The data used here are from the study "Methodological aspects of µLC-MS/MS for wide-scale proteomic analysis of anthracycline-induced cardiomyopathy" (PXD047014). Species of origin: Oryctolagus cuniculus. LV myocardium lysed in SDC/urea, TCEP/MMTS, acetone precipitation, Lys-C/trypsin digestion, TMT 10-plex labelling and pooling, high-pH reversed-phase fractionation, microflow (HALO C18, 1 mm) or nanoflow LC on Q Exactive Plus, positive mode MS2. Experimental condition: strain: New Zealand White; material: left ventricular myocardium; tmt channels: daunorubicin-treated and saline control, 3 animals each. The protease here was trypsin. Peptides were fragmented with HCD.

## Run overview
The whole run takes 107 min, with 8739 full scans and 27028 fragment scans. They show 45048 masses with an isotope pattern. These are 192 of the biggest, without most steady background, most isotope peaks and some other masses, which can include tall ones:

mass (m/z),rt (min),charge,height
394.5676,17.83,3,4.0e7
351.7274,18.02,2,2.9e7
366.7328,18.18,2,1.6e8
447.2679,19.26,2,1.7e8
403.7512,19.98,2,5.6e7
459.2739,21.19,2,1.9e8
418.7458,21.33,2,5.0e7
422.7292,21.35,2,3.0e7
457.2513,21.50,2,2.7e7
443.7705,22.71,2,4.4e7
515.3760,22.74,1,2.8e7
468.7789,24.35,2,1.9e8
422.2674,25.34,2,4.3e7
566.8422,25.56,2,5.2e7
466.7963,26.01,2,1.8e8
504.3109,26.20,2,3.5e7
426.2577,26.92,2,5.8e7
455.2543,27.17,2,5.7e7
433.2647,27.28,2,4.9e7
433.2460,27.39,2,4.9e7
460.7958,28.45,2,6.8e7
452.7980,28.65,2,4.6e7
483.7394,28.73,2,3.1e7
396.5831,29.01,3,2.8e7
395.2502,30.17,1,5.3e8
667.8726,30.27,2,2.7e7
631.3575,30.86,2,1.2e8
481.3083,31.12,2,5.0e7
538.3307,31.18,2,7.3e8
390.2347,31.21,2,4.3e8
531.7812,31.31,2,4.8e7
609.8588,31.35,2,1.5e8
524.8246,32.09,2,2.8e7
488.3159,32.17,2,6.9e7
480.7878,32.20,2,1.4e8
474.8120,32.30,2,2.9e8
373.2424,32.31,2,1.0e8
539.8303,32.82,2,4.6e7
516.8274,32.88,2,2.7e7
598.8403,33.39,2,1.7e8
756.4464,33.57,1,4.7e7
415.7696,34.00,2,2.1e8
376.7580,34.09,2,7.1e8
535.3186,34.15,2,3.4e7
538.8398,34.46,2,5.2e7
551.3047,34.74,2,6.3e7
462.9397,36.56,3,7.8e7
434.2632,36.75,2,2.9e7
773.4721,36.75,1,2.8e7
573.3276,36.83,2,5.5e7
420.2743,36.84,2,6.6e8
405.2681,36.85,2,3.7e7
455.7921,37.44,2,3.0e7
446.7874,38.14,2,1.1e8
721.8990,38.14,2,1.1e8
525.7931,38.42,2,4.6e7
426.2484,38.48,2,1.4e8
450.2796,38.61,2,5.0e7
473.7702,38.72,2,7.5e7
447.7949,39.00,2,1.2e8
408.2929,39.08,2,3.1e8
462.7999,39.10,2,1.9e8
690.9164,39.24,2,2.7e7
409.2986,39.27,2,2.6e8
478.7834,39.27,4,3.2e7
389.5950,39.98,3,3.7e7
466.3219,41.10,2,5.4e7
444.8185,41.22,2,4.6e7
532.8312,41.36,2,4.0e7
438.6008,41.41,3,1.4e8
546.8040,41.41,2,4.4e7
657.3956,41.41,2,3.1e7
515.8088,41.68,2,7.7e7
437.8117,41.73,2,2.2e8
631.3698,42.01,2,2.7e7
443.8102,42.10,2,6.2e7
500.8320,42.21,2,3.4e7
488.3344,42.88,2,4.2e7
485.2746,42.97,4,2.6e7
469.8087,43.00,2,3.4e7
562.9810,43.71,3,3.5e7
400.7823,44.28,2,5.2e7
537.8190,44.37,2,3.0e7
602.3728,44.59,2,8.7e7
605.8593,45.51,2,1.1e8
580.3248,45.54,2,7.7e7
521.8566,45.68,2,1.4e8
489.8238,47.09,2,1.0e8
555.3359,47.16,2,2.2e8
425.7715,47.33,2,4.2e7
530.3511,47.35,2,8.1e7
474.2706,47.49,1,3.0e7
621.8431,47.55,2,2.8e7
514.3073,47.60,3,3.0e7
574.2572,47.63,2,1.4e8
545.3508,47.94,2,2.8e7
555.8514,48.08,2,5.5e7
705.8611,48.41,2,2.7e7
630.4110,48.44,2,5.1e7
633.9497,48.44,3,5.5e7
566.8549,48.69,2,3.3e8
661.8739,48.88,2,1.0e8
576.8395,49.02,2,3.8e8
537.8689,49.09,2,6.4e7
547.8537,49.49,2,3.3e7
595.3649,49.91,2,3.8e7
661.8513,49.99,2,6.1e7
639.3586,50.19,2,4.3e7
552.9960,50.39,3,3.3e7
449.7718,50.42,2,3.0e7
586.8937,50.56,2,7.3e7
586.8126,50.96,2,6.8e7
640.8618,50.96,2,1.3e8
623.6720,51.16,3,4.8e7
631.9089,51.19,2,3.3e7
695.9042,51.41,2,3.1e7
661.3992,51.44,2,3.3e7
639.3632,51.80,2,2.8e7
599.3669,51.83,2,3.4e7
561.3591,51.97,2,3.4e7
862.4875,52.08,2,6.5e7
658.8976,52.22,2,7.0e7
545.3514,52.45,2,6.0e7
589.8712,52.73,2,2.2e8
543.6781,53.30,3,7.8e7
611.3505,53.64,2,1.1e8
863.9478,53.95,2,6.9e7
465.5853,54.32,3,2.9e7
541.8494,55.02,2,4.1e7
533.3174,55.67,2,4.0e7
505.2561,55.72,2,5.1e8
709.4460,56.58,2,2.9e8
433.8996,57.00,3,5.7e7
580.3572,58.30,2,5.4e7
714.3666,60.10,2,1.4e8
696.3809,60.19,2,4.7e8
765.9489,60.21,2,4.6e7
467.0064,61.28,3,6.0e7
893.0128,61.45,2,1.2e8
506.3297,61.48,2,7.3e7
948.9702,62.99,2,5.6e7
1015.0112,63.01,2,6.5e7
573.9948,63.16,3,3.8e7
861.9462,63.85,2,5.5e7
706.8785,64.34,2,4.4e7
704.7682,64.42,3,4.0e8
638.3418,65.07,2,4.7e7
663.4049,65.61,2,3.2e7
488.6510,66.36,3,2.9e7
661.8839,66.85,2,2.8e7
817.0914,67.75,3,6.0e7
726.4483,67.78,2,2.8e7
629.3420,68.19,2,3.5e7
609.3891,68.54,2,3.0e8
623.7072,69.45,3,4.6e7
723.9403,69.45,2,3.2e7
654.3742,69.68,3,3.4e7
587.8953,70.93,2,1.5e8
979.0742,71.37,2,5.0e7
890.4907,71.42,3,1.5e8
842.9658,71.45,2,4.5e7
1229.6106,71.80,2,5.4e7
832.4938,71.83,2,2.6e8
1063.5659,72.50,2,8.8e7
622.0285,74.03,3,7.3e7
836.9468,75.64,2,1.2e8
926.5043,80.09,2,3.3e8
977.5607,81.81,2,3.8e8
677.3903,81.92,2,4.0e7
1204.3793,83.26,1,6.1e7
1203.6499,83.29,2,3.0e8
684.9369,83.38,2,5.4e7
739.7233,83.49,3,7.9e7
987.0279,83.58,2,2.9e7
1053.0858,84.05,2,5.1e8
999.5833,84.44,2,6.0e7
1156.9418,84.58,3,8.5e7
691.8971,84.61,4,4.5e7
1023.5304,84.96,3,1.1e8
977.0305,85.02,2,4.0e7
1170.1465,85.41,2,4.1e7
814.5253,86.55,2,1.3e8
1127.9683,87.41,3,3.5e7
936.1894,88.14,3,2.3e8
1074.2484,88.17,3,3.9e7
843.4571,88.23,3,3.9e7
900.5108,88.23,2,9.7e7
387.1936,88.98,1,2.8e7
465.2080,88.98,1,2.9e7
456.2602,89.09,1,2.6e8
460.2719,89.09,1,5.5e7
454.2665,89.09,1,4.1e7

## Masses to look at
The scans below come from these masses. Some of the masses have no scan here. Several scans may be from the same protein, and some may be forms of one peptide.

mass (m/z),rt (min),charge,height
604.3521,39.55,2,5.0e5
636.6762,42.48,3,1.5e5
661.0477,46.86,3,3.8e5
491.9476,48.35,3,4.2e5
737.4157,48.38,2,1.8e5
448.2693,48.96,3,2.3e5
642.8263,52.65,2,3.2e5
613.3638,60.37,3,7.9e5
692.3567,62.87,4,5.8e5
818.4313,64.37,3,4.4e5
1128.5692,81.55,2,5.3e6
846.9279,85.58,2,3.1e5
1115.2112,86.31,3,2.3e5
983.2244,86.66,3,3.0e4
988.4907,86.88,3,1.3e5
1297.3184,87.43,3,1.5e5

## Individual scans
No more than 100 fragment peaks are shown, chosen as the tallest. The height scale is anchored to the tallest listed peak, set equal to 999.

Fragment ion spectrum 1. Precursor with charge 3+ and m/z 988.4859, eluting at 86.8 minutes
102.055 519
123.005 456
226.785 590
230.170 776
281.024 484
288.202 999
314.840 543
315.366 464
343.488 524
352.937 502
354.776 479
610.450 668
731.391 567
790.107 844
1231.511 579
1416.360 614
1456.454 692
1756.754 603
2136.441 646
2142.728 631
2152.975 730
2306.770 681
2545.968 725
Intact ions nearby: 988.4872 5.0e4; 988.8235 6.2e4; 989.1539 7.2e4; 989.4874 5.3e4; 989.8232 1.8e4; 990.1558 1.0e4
Peak labels: none made
Putative peptide: not identified

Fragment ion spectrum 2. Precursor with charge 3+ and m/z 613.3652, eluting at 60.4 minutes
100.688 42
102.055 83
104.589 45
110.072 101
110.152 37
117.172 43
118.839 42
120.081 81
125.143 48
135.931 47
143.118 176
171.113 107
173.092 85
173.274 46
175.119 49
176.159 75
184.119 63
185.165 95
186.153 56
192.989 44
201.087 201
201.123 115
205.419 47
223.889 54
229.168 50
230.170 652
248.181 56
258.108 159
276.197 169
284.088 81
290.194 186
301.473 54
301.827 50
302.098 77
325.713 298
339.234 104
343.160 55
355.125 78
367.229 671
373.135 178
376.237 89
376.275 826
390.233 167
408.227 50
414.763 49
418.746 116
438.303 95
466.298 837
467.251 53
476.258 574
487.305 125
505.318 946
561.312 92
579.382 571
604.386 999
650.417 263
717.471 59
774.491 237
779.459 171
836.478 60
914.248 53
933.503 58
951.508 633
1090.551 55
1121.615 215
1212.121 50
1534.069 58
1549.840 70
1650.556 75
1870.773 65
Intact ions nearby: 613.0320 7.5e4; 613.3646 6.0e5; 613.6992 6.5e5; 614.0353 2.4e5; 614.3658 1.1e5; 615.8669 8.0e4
Peak labels:
y1	376.275
y2	505.318
y3	604.386
y4	717.471
y5	774.491
b1	367.229
b1^2+	184.119
b2	466.298
b3	579.382
b3^2+	290.194
b4	650.417
b4^2+	325.713
b5	779.459
b5^2+	390.233
b6	836.478
b6^2+	418.746
b7	951.508
b7^2+	476.258
b9	1121.615
b9^2+	561.312
y2-H2O	487.305
b7-H2O	933.503
b7-H2O^2+	467.251
a1	339.234
a2	438.303
LG-CO internal	143.118
LG internal	171.113
AE-CO internal	173.092
AE internal	201.087
AEG internal	258.108
EGD-H2O internal	284.088
EGD internal	302.098
GDLG internal	343.160
AEGD internal	373.135
imm. E	102.055
imm. H	110.072
tag ion	230.170
Putative peptide: (tmt)-HVIAEGDLGIVEK(tmt)
Estimated probability: 99%
Next best: none in contention
From: 3'(2'),5'-bisphosphate nucleotidase 1 (BPNT1, A0A5F9C8J1)

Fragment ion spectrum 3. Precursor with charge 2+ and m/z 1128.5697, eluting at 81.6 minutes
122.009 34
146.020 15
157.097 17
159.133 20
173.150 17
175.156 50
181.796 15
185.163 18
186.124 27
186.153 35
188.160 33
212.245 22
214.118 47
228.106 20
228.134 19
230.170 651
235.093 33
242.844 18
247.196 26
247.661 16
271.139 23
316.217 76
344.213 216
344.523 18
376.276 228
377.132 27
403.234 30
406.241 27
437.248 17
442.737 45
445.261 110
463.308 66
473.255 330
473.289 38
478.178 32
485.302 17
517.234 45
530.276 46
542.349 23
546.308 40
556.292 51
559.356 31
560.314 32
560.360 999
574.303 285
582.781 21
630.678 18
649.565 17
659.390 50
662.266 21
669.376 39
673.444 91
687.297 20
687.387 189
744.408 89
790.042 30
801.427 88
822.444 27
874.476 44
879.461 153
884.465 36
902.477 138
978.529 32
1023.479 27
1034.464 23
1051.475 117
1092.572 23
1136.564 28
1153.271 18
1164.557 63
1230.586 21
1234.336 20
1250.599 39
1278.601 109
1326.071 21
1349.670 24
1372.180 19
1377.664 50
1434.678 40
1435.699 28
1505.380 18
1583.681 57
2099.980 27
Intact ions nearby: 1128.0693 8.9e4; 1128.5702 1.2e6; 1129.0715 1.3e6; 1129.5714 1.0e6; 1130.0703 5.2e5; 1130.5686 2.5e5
Peak labels:
y1	376.276
y2	463.308
y3	560.360
y4	673.444
y5	822.444
y6	879.461
y7	978.529
y8	1092.572
b1	344.213
b2	473.255
b3	574.303
b4	687.387
b5	744.408
b6	801.427
b7	902.477
b8	1051.475
b9	1164.557
b10	1278.601
b11	1377.664
b12	1434.678
b13	1583.681
y3-H2O	542.349
b3-H2O	556.292
b4-H2O	669.376
b7-H2O	884.465
a1	316.217
a2	445.261
a3	546.308
a4	659.390
a7	874.476
a8	1023.479
a9	1136.564
a10	1250.599
a11	1349.670
VG internal	157.097
NV-CO internal	186.124
NV internal	214.118
LN internal	228.134
NVG internal	271.139
C(mmts)LN internal	377.132
TC(mmts)LN internal	478.178
tag ion	230.170
Putative peptide: (tmt)-NETLGGTC(mmts)LNVGC(mmts)IPSK(tmt)
Estimated probability: 99%
Next best: none in contention
From: Dihydrolipoyl dehydrogenase (G1T7V5)

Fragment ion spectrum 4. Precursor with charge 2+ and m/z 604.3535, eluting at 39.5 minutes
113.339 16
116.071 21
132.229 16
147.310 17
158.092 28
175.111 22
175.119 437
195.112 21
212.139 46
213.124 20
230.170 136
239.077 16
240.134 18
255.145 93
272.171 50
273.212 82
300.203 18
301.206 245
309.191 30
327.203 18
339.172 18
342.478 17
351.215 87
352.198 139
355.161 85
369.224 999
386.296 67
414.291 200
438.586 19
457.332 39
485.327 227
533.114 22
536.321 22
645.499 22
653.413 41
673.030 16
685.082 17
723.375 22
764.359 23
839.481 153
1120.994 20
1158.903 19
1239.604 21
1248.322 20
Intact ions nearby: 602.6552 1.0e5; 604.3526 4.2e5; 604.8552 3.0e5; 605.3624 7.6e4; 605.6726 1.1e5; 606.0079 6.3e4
Peak labels:
y1	175.119
y2	272.171
y3	369.224
y7	723.375
b1	301.206
b2	414.291
b3	485.327
b5	653.413
b7	839.481
y1-NH3	158.092
y2-NH3	255.145
y3-H2O	351.215
y3-NH3	352.198
a1	273.212
a2	386.296
a3	457.332
PP internal	195.112
APA internal	240.134
PAAD internal	355.161
tag ion	230.170
Putative peptide: (tmt)-ALAPAADPPR
Estimated probability: 99%
Next best: none in contention
From: PDZ and LIM domain protein 7 (LMAN2, G1SXK6)

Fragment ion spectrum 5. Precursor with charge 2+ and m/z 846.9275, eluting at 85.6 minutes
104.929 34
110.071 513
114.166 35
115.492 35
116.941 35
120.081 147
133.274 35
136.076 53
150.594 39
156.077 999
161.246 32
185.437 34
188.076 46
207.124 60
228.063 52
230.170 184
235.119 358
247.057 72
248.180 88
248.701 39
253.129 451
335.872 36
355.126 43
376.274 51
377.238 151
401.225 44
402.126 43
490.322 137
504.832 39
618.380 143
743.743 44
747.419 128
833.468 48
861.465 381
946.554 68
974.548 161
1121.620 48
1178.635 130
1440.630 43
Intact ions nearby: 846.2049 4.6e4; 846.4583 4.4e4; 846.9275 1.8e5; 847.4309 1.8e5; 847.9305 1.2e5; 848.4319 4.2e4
Peak labels:
y1	156.077
y2	253.129
y3	402.126
b1	377.238
b2	490.322
b3	618.380
b4	747.419
b5	861.465
b6	974.548
b7	1121.620
b8	1178.635
y2-H2O	235.119
a5	833.468
a6	946.554
C(mmts)P internal	247.057
imm. H	110.071
imm. F	120.081
tag ion	230.170
Putative peptide: (tmt)-FIQENIFGIC(mmts)PH
Estimated probability: 99%
Next best: none in contention
From: Protein disulfide-isomerase (PDIA3, B7NZF1)

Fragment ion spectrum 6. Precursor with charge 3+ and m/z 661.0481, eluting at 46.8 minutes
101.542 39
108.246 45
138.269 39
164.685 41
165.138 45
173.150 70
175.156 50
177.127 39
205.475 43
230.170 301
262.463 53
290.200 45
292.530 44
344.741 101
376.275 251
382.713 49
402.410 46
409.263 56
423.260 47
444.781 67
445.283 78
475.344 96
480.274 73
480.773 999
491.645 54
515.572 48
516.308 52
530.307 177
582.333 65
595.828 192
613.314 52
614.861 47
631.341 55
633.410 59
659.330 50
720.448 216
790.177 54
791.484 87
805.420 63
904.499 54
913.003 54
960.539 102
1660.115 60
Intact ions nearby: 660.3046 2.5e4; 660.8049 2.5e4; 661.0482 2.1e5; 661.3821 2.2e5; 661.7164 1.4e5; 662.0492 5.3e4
Peak labels:
y1	376.275
y2	475.344
y4	633.410
y5	720.448
y6	791.484
b3^2+	423.260
b4	960.539
b4^2+	480.773
b5^2+	530.307
b6^2+	595.828
b7^2+	631.341
tag ion	230.170
Putative peptide: (tmt)-K(tmt)EEDVMASGTVK(tmt)
Estimated probability: 99%
Next best: none in contention
From: Filamin A interacting protein 1 (FILIP1, A0A5F9D861)

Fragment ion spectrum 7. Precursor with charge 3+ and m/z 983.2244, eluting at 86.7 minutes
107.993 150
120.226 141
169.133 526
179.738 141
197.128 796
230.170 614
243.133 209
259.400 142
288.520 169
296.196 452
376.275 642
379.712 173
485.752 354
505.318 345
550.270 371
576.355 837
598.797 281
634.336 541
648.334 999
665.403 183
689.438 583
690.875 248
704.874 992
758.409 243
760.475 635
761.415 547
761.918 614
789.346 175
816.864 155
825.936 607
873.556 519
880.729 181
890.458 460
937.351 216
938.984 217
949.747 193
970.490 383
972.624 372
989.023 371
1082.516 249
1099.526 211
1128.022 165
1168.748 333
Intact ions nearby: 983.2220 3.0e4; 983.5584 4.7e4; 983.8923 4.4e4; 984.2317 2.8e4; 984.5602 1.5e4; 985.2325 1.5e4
Peak labels:
y1	376.275
y2	505.318
y3	576.355
y4	689.438
y5	760.475
y6	873.556
y7	972.624
y9	1168.748
b4	758.409
b4^2+	379.712
b6	970.490
b6^2+	485.752
b7	1099.526
b7^2+	550.270
b8^2+	598.797
b9^2+	648.334
b10^2+	704.874
b11^2+	761.415
b12^2+	825.936
b13^2+	890.458
b14^2+	938.984
b7-NH3	1082.516
PV-CO internal	169.133
PV internal	197.128
LE internal	243.133
PVV internal	296.196
tag ion	230.170
b11^2+ M+1	761.918
Putative peptide: (tmt)-AWRDPDEPVLLEEPVVLALAEK(tmt)
Estimated probability: 99%
Next best: none in contention
From: Aldo-keto reductase family 1 member A1 (AKR1A1, A0A5F9CN84)

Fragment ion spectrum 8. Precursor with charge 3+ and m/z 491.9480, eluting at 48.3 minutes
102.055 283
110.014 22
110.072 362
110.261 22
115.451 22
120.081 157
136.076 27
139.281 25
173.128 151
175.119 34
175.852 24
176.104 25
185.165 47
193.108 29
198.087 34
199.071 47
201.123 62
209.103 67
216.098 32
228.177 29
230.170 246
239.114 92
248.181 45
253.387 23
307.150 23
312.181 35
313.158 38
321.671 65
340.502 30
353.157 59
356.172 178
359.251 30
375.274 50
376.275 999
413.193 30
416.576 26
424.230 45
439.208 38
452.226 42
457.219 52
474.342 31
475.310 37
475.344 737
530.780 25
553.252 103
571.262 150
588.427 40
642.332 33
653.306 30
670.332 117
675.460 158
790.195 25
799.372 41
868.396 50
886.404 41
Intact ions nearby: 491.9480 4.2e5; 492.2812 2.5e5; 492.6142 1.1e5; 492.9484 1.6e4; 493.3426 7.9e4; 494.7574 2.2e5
Peak labels:
y1	376.275
y2	475.344
y3	588.427
y4	675.460
b3	356.172
b4	457.219
b5	571.262
b6	670.332
b7	799.372
b8	886.404
y1-NH3	359.251
b4-H2O	439.208
b5-H2O	553.252
b6-NH3	653.306
b8-H2O	868.396
a6	642.332
SL-CO internal	173.128
TN-H2O internal	198.087
SL internal	201.123
AH internal	209.103
TN internal	216.098
HT internal	239.114
HTN internal	353.157
HTNV internal	452.226
imm. E	102.055
imm. H	110.072
imm. F	120.081
tag ion	230.170
Putative peptide: FAHTNVESLVK(tmt)
Estimated probability: 99%
Next best: none in contention
From: Protein disulfide-isomerase (PDIA3, B7NZF1)

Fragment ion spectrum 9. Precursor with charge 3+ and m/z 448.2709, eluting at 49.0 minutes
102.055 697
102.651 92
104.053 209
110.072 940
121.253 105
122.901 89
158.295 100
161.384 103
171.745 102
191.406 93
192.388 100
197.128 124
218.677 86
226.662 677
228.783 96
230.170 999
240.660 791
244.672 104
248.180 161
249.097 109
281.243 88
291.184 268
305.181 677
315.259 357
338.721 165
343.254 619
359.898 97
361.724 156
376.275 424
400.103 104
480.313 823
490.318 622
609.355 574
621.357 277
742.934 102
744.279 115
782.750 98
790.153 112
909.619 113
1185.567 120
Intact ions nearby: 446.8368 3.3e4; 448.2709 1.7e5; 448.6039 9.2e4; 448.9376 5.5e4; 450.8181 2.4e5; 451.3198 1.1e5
Peak labels:
y1	376.275
y2	490.318
y3	621.357
b1	343.254
b2	480.313
b2^2+	240.660
b3	609.355
b3^2+	305.181
b4^2+	361.724
a1	315.259
imm. E	102.055
imm. M	104.053
imm. H	110.072
tag ion	230.170
Putative peptide: (tmt)-IHELMNK(tmt)
Estimated probability: 99%
Next best: none in contention
From: Filamin A interacting protein 1 (FILIP1, A0A5F9D861)

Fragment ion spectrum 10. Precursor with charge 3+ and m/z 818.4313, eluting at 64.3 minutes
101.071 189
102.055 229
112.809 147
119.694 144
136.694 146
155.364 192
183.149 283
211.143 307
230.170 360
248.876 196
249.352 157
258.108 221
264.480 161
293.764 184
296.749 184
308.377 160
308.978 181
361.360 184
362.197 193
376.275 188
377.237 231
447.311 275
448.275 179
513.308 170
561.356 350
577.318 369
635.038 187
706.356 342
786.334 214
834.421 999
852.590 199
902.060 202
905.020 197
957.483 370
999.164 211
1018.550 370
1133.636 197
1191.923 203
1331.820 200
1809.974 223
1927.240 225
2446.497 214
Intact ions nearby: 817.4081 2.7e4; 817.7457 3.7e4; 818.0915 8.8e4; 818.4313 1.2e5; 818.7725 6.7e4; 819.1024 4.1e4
Peak labels:
y1	376.275
y2	447.311
y3	561.356
b1	377.237
b2	448.275
b3	577.318
b4	706.356
b5	834.421
b7	1018.550
imm. Q	101.071
imm. E	102.055
tag ion	230.170
Putative peptide: (tmt)-FAEEQIAPLVSSM(ox)DENAK(tmt)
Estimated probability: 99%
Next best: none in contention
From: Short/branched chain specific acyl-CoA dehydrogenase, mitochondrial (ACADSB, G1SNP9)

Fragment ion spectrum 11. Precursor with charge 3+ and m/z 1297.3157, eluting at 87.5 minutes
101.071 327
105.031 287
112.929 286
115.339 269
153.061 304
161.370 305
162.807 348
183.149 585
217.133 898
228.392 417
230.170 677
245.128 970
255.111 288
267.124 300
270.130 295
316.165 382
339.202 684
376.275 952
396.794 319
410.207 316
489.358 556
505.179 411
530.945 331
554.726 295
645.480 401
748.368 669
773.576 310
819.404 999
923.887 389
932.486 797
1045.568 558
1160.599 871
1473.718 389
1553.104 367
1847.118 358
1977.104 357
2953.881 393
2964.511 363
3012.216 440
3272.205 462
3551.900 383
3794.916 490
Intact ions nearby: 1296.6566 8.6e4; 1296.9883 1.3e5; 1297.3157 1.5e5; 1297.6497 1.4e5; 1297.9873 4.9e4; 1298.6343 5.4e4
Peak labels:
y1	376.275
y2	489.358
y10	1473.718
b5	748.368
b6	819.404
b7	932.486
b8	1045.568
b9	1160.599
PFA internal	316.165
PLQ internal	339.202
imm. Q	101.071
tag ion	230.170
Putative peptide: (tmt)-SSQSEALLDTTNN(deam)GLPFAPLQTFTDEEMMIK(tmt) isolated at M+2
Estimated probability: 70%
Next best: (tmt)-SSQSEALLDTTN(deam)NGLPFAPLQTFTDEEMMIK(tmt) isolated at M+2 (prob. 15%)
From: Short/branched chain specific acyl-CoA dehydrogenase, mitochondrial (ACADSB, G1SNP9)

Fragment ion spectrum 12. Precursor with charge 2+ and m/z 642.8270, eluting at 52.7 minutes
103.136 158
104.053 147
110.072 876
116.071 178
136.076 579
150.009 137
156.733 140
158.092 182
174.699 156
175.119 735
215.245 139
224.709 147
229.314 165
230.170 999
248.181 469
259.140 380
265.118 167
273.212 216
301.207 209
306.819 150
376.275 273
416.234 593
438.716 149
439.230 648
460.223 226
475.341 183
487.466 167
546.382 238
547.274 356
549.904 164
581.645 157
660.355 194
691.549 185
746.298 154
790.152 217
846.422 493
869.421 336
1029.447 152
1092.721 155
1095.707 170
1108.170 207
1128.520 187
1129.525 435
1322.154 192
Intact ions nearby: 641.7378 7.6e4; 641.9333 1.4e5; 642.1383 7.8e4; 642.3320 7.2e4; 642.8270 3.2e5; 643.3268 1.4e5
Peak labels:
y1	175.119
y3	439.230
y7	869.421
b1	301.207
b2	416.234
b3	547.274
b4	660.355
b6	846.422
y1-NH3	158.092
y2-NH3	259.140
a1	273.212
YT internal	265.118
imm. M	104.053
imm. Y	136.076
tag ion	230.170
Putative peptide: (tmt)-ADMLADYTR
Estimated probability: 80%
Next best: none in contention
From: Uveal autoantigen with coiled-coil domains and ankyrin repeats (UACA, A0A5F9CZG7), if the peptide is right

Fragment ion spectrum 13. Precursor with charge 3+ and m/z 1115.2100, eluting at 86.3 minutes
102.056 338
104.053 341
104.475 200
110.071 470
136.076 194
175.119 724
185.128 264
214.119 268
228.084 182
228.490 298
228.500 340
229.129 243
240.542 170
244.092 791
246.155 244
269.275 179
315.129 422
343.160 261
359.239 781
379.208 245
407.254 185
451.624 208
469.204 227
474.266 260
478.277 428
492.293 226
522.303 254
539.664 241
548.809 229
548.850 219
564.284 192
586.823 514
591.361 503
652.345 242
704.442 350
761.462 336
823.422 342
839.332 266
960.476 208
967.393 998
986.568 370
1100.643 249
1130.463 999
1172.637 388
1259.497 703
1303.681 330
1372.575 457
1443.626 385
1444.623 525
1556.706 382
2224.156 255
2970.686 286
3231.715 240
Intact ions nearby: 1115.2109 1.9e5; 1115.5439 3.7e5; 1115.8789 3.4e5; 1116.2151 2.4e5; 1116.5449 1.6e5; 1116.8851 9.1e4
Peak labels:
y1	175.119
y2	246.155
y3	359.239
y4	474.266
y7	839.332
y9	967.393
y10	1130.463
y11	1259.497
y12	1372.575
y13	1443.626
y14	1556.706
b5	478.277
b6	591.361
b7	704.442
b8	761.462
b11	986.568
b12^2+	522.303
b13	1172.637
b13^2+	586.823
b14	1303.681
b14^2+	652.345
b17^2+	823.422
y2-NH3	229.129
AL internal	185.128
VN internal	214.119
NE internal	244.092
NEA internal	315.129
VNE internal	343.160
LGAH internal	379.208
imm. E	102.056
imm. M	104.053
imm. H	110.071
imm. Y	136.076
y13 M+1	1444.623
Putative peptide: VLGAHILGPGAGEMVNEAALALEYGASC(mmts)EDIAR
Estimated probability: 99%
Next best: none in contention
From: Dihydrolipoyl dehydrogenase (G1T7V5)

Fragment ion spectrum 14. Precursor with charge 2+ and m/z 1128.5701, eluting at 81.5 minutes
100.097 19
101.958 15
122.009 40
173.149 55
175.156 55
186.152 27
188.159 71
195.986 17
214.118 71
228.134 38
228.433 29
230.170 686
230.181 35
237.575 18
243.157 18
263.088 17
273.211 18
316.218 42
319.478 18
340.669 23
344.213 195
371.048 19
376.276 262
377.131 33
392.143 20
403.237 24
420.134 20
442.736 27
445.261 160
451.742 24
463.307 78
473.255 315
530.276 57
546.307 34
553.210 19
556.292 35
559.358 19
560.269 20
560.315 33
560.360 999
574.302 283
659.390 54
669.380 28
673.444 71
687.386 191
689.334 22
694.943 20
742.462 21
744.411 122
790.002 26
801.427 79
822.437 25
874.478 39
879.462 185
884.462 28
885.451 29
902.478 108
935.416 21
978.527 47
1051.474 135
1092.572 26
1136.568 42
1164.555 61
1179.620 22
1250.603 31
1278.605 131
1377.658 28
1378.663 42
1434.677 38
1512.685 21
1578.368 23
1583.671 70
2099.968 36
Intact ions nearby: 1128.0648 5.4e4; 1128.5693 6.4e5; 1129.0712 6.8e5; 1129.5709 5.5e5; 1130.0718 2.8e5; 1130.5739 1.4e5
The same precursor as scan 3 and at about the same time. Recurring here: that scan's y1, y2, y3, y4, y5, y6, y7 and y8.
Peak labels:
y1	376.276
y2	463.307
y3	560.360
y4	673.444
y5	822.437
y6	879.462
y7	978.527
y8	1092.572
b1	344.213
b2	473.255
b3	574.302
b4	687.386
b5	744.411
b6	801.427
b7	902.478
b8	1051.474
b9	1164.555
b10	1278.605
b11	1377.658
b12	1434.677
b3-H2O	556.292
b4-H2O	669.380
b7-H2O	884.462
b7-NH3	885.451
a1	316.218
a2	445.261
a3	546.307
a4	659.390
a7	874.478
a9	1136.568
a10	1250.603
NV internal	214.118
LN internal	228.134
C(mmts)L internal	263.088
C(mmts)LN internal	377.131
NVGC(mmts) internal	420.134
tag ion	230.170
b11 M+1	1378.663
Putative peptide: (tmt)-NETLGGTC(mmts)LNVGC(mmts)IPSK(tmt)
Estimated probability: 99%
Next best: none in contention
From: Dihydrolipoyl dehydrogenase (G1T7V5)

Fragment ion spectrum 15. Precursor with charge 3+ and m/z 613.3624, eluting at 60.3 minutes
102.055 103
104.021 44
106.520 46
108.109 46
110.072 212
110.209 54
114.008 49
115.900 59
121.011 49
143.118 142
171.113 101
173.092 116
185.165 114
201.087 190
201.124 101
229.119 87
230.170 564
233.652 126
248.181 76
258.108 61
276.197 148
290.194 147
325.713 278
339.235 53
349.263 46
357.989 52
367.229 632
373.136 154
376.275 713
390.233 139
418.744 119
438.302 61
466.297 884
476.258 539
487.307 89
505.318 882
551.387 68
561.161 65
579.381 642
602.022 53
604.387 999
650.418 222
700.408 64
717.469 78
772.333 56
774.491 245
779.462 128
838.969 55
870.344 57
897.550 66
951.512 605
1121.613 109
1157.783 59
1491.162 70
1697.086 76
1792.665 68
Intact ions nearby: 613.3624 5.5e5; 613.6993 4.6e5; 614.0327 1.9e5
Same precursor as scan 2 and at about the same time. The peaks in common include that scan's b7, b7^2+, b9, y1, y2, y3, y4 and y5.
Peak labels:
y1	376.275
y2	505.318
y3	604.387
y4	717.469
y5	774.491
b1	367.229
b2	466.297
b2^2+	233.652
b3	579.381
b3^2+	290.194
b4	650.418
b4^2+	325.713
b5	779.462
b5^2+	390.233
b6^2+	418.744
b7	951.512
b7^2+	476.258
b9	1121.613
y2-H2O	487.307
a1	339.235
a2	438.302
a3	551.387
LG-CO internal	143.118
LG internal	171.113
AE-CO internal	173.092
AE internal	201.087
DL-CO internal	201.124
DL internal	229.119
AEG internal	258.108
AEGD internal	373.136
imm. E	102.055
imm. H	110.072
tag ion	230.170
Putative peptide: (tmt)-HVIAEGDLGIVEK(tmt)
Estimated probability: 90%
Next best: none in contention
From: 3'(2'),5'-bisphosphate nucleotidase 1 (BPNT1, A0A5F9C8J1)

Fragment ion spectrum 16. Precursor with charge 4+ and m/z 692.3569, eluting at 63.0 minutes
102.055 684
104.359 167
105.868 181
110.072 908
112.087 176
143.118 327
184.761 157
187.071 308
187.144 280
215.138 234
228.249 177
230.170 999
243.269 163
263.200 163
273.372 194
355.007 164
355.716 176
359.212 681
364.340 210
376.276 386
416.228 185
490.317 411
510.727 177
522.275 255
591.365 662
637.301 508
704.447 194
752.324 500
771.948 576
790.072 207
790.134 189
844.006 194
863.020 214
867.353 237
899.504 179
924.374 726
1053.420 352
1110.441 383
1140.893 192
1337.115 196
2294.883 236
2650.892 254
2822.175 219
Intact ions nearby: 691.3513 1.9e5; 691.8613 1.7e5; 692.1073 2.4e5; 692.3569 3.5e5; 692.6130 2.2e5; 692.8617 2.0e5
Peak labels:
y1	376.276
y2	490.317
y3	591.365
y4	704.447
y11^2+	771.948
b1	359.212
b2	522.275
b3	637.301
b4	752.324
b5	867.353
b6	924.374
b7	1053.420
b8	1110.441
GE internal	187.071
IT-CO internal	187.144
IT internal	215.138
imm. E	102.055
imm. H	110.072
imm. R-NH3	112.087
tag ion	230.170
Putative peptide: (tmt)-EYDDDGEGITLFRPSHLTNK(tmt) isolated at M+1
Estimated probability: 90%
Next best: none in contention
From: Protein disulfide-isomerase (PDIA3, B7NZF1)

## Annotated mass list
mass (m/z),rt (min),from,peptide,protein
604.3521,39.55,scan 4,(tmt)-ALAPAADPPR,LMAN2
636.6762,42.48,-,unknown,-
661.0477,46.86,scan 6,(tmt)-K(tmt)EEDVMASGTVK(tmt),FILIP1
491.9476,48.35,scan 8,FAHTNVESLVK(tmt),PDIA3
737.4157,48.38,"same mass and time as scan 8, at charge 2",FAHTNVESLVK(tmt),PDIA3
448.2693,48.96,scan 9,(tmt)-IHELMNK(tmt),FILIP1
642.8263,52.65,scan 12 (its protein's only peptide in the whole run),(tmt)-ADMLADYTR (uncertain),"UACA, if the peptide is right (rests on one peptide)"
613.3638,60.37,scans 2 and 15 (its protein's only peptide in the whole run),(tmt)-HVIAEGDLGIVEK(tmt),BPNT1 (rests on one peptide)
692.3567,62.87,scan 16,(tmt)-EYDDDGEGITLFRPSHLTNK(tmt) isolated at M+1,PDIA3
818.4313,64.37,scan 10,(tmt)-FAEEQIAPLVSSM(ox)DENAK(tmt),ACADSB
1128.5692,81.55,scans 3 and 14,(tmt)-NETLGGTC(mmts)LNVGC(mmts)IPSK(tmt),Dihydrolipoyl dehydrogenase (G1T7V5)
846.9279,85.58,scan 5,(tmt)-FIQENIFGIC(mmts)PH,PDIA3
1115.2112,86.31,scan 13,VLGAHILGPGAGEMVNEAALALEYGASC(mmts)EDIAR,Dihydrolipoyl dehydrogenase (G1T7V5)
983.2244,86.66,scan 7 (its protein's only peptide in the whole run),(tmt)-AWRDPDEPVLLEEPVVLALAEK(tmt),AKR1A1 (rests on one peptide)
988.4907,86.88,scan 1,unknown,-
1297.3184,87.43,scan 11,(tmt)-SSQSEALLDTTNN(deam)GLPFAPLQTFTDEEMMIK(tmt) isolated at M+2 (uncertain),ACADSB

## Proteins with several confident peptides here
- Scans 3, 13 and 14: 2 peptides of Dihydrolipoyl dehydrogenase (G1T7V5). These scans cover residues 73-89 and 437-469 of its 496 residues.
- Scans 5, 8 and 16: 3 peptides of Protein disulfide-isomerase (PDIA3, B7NZF1). These scans cover residues 181-211 and 232-243 of its 502 residues.
- Scans 6 and 9: 2 peptides of Filamin A interacting protein 1 (FILIP1, A0A5F9D861). These scans cover residues 138-149 and 824-830 of its 1270 residues.
- Scans 10 and 11: 2 peptides of Short/branched chain specific acyl-CoA dehydrogenase, mitochondrial (ACADSB, G1SNP9). These scans cover residues 84-114 and 120-137 of its 481 residues.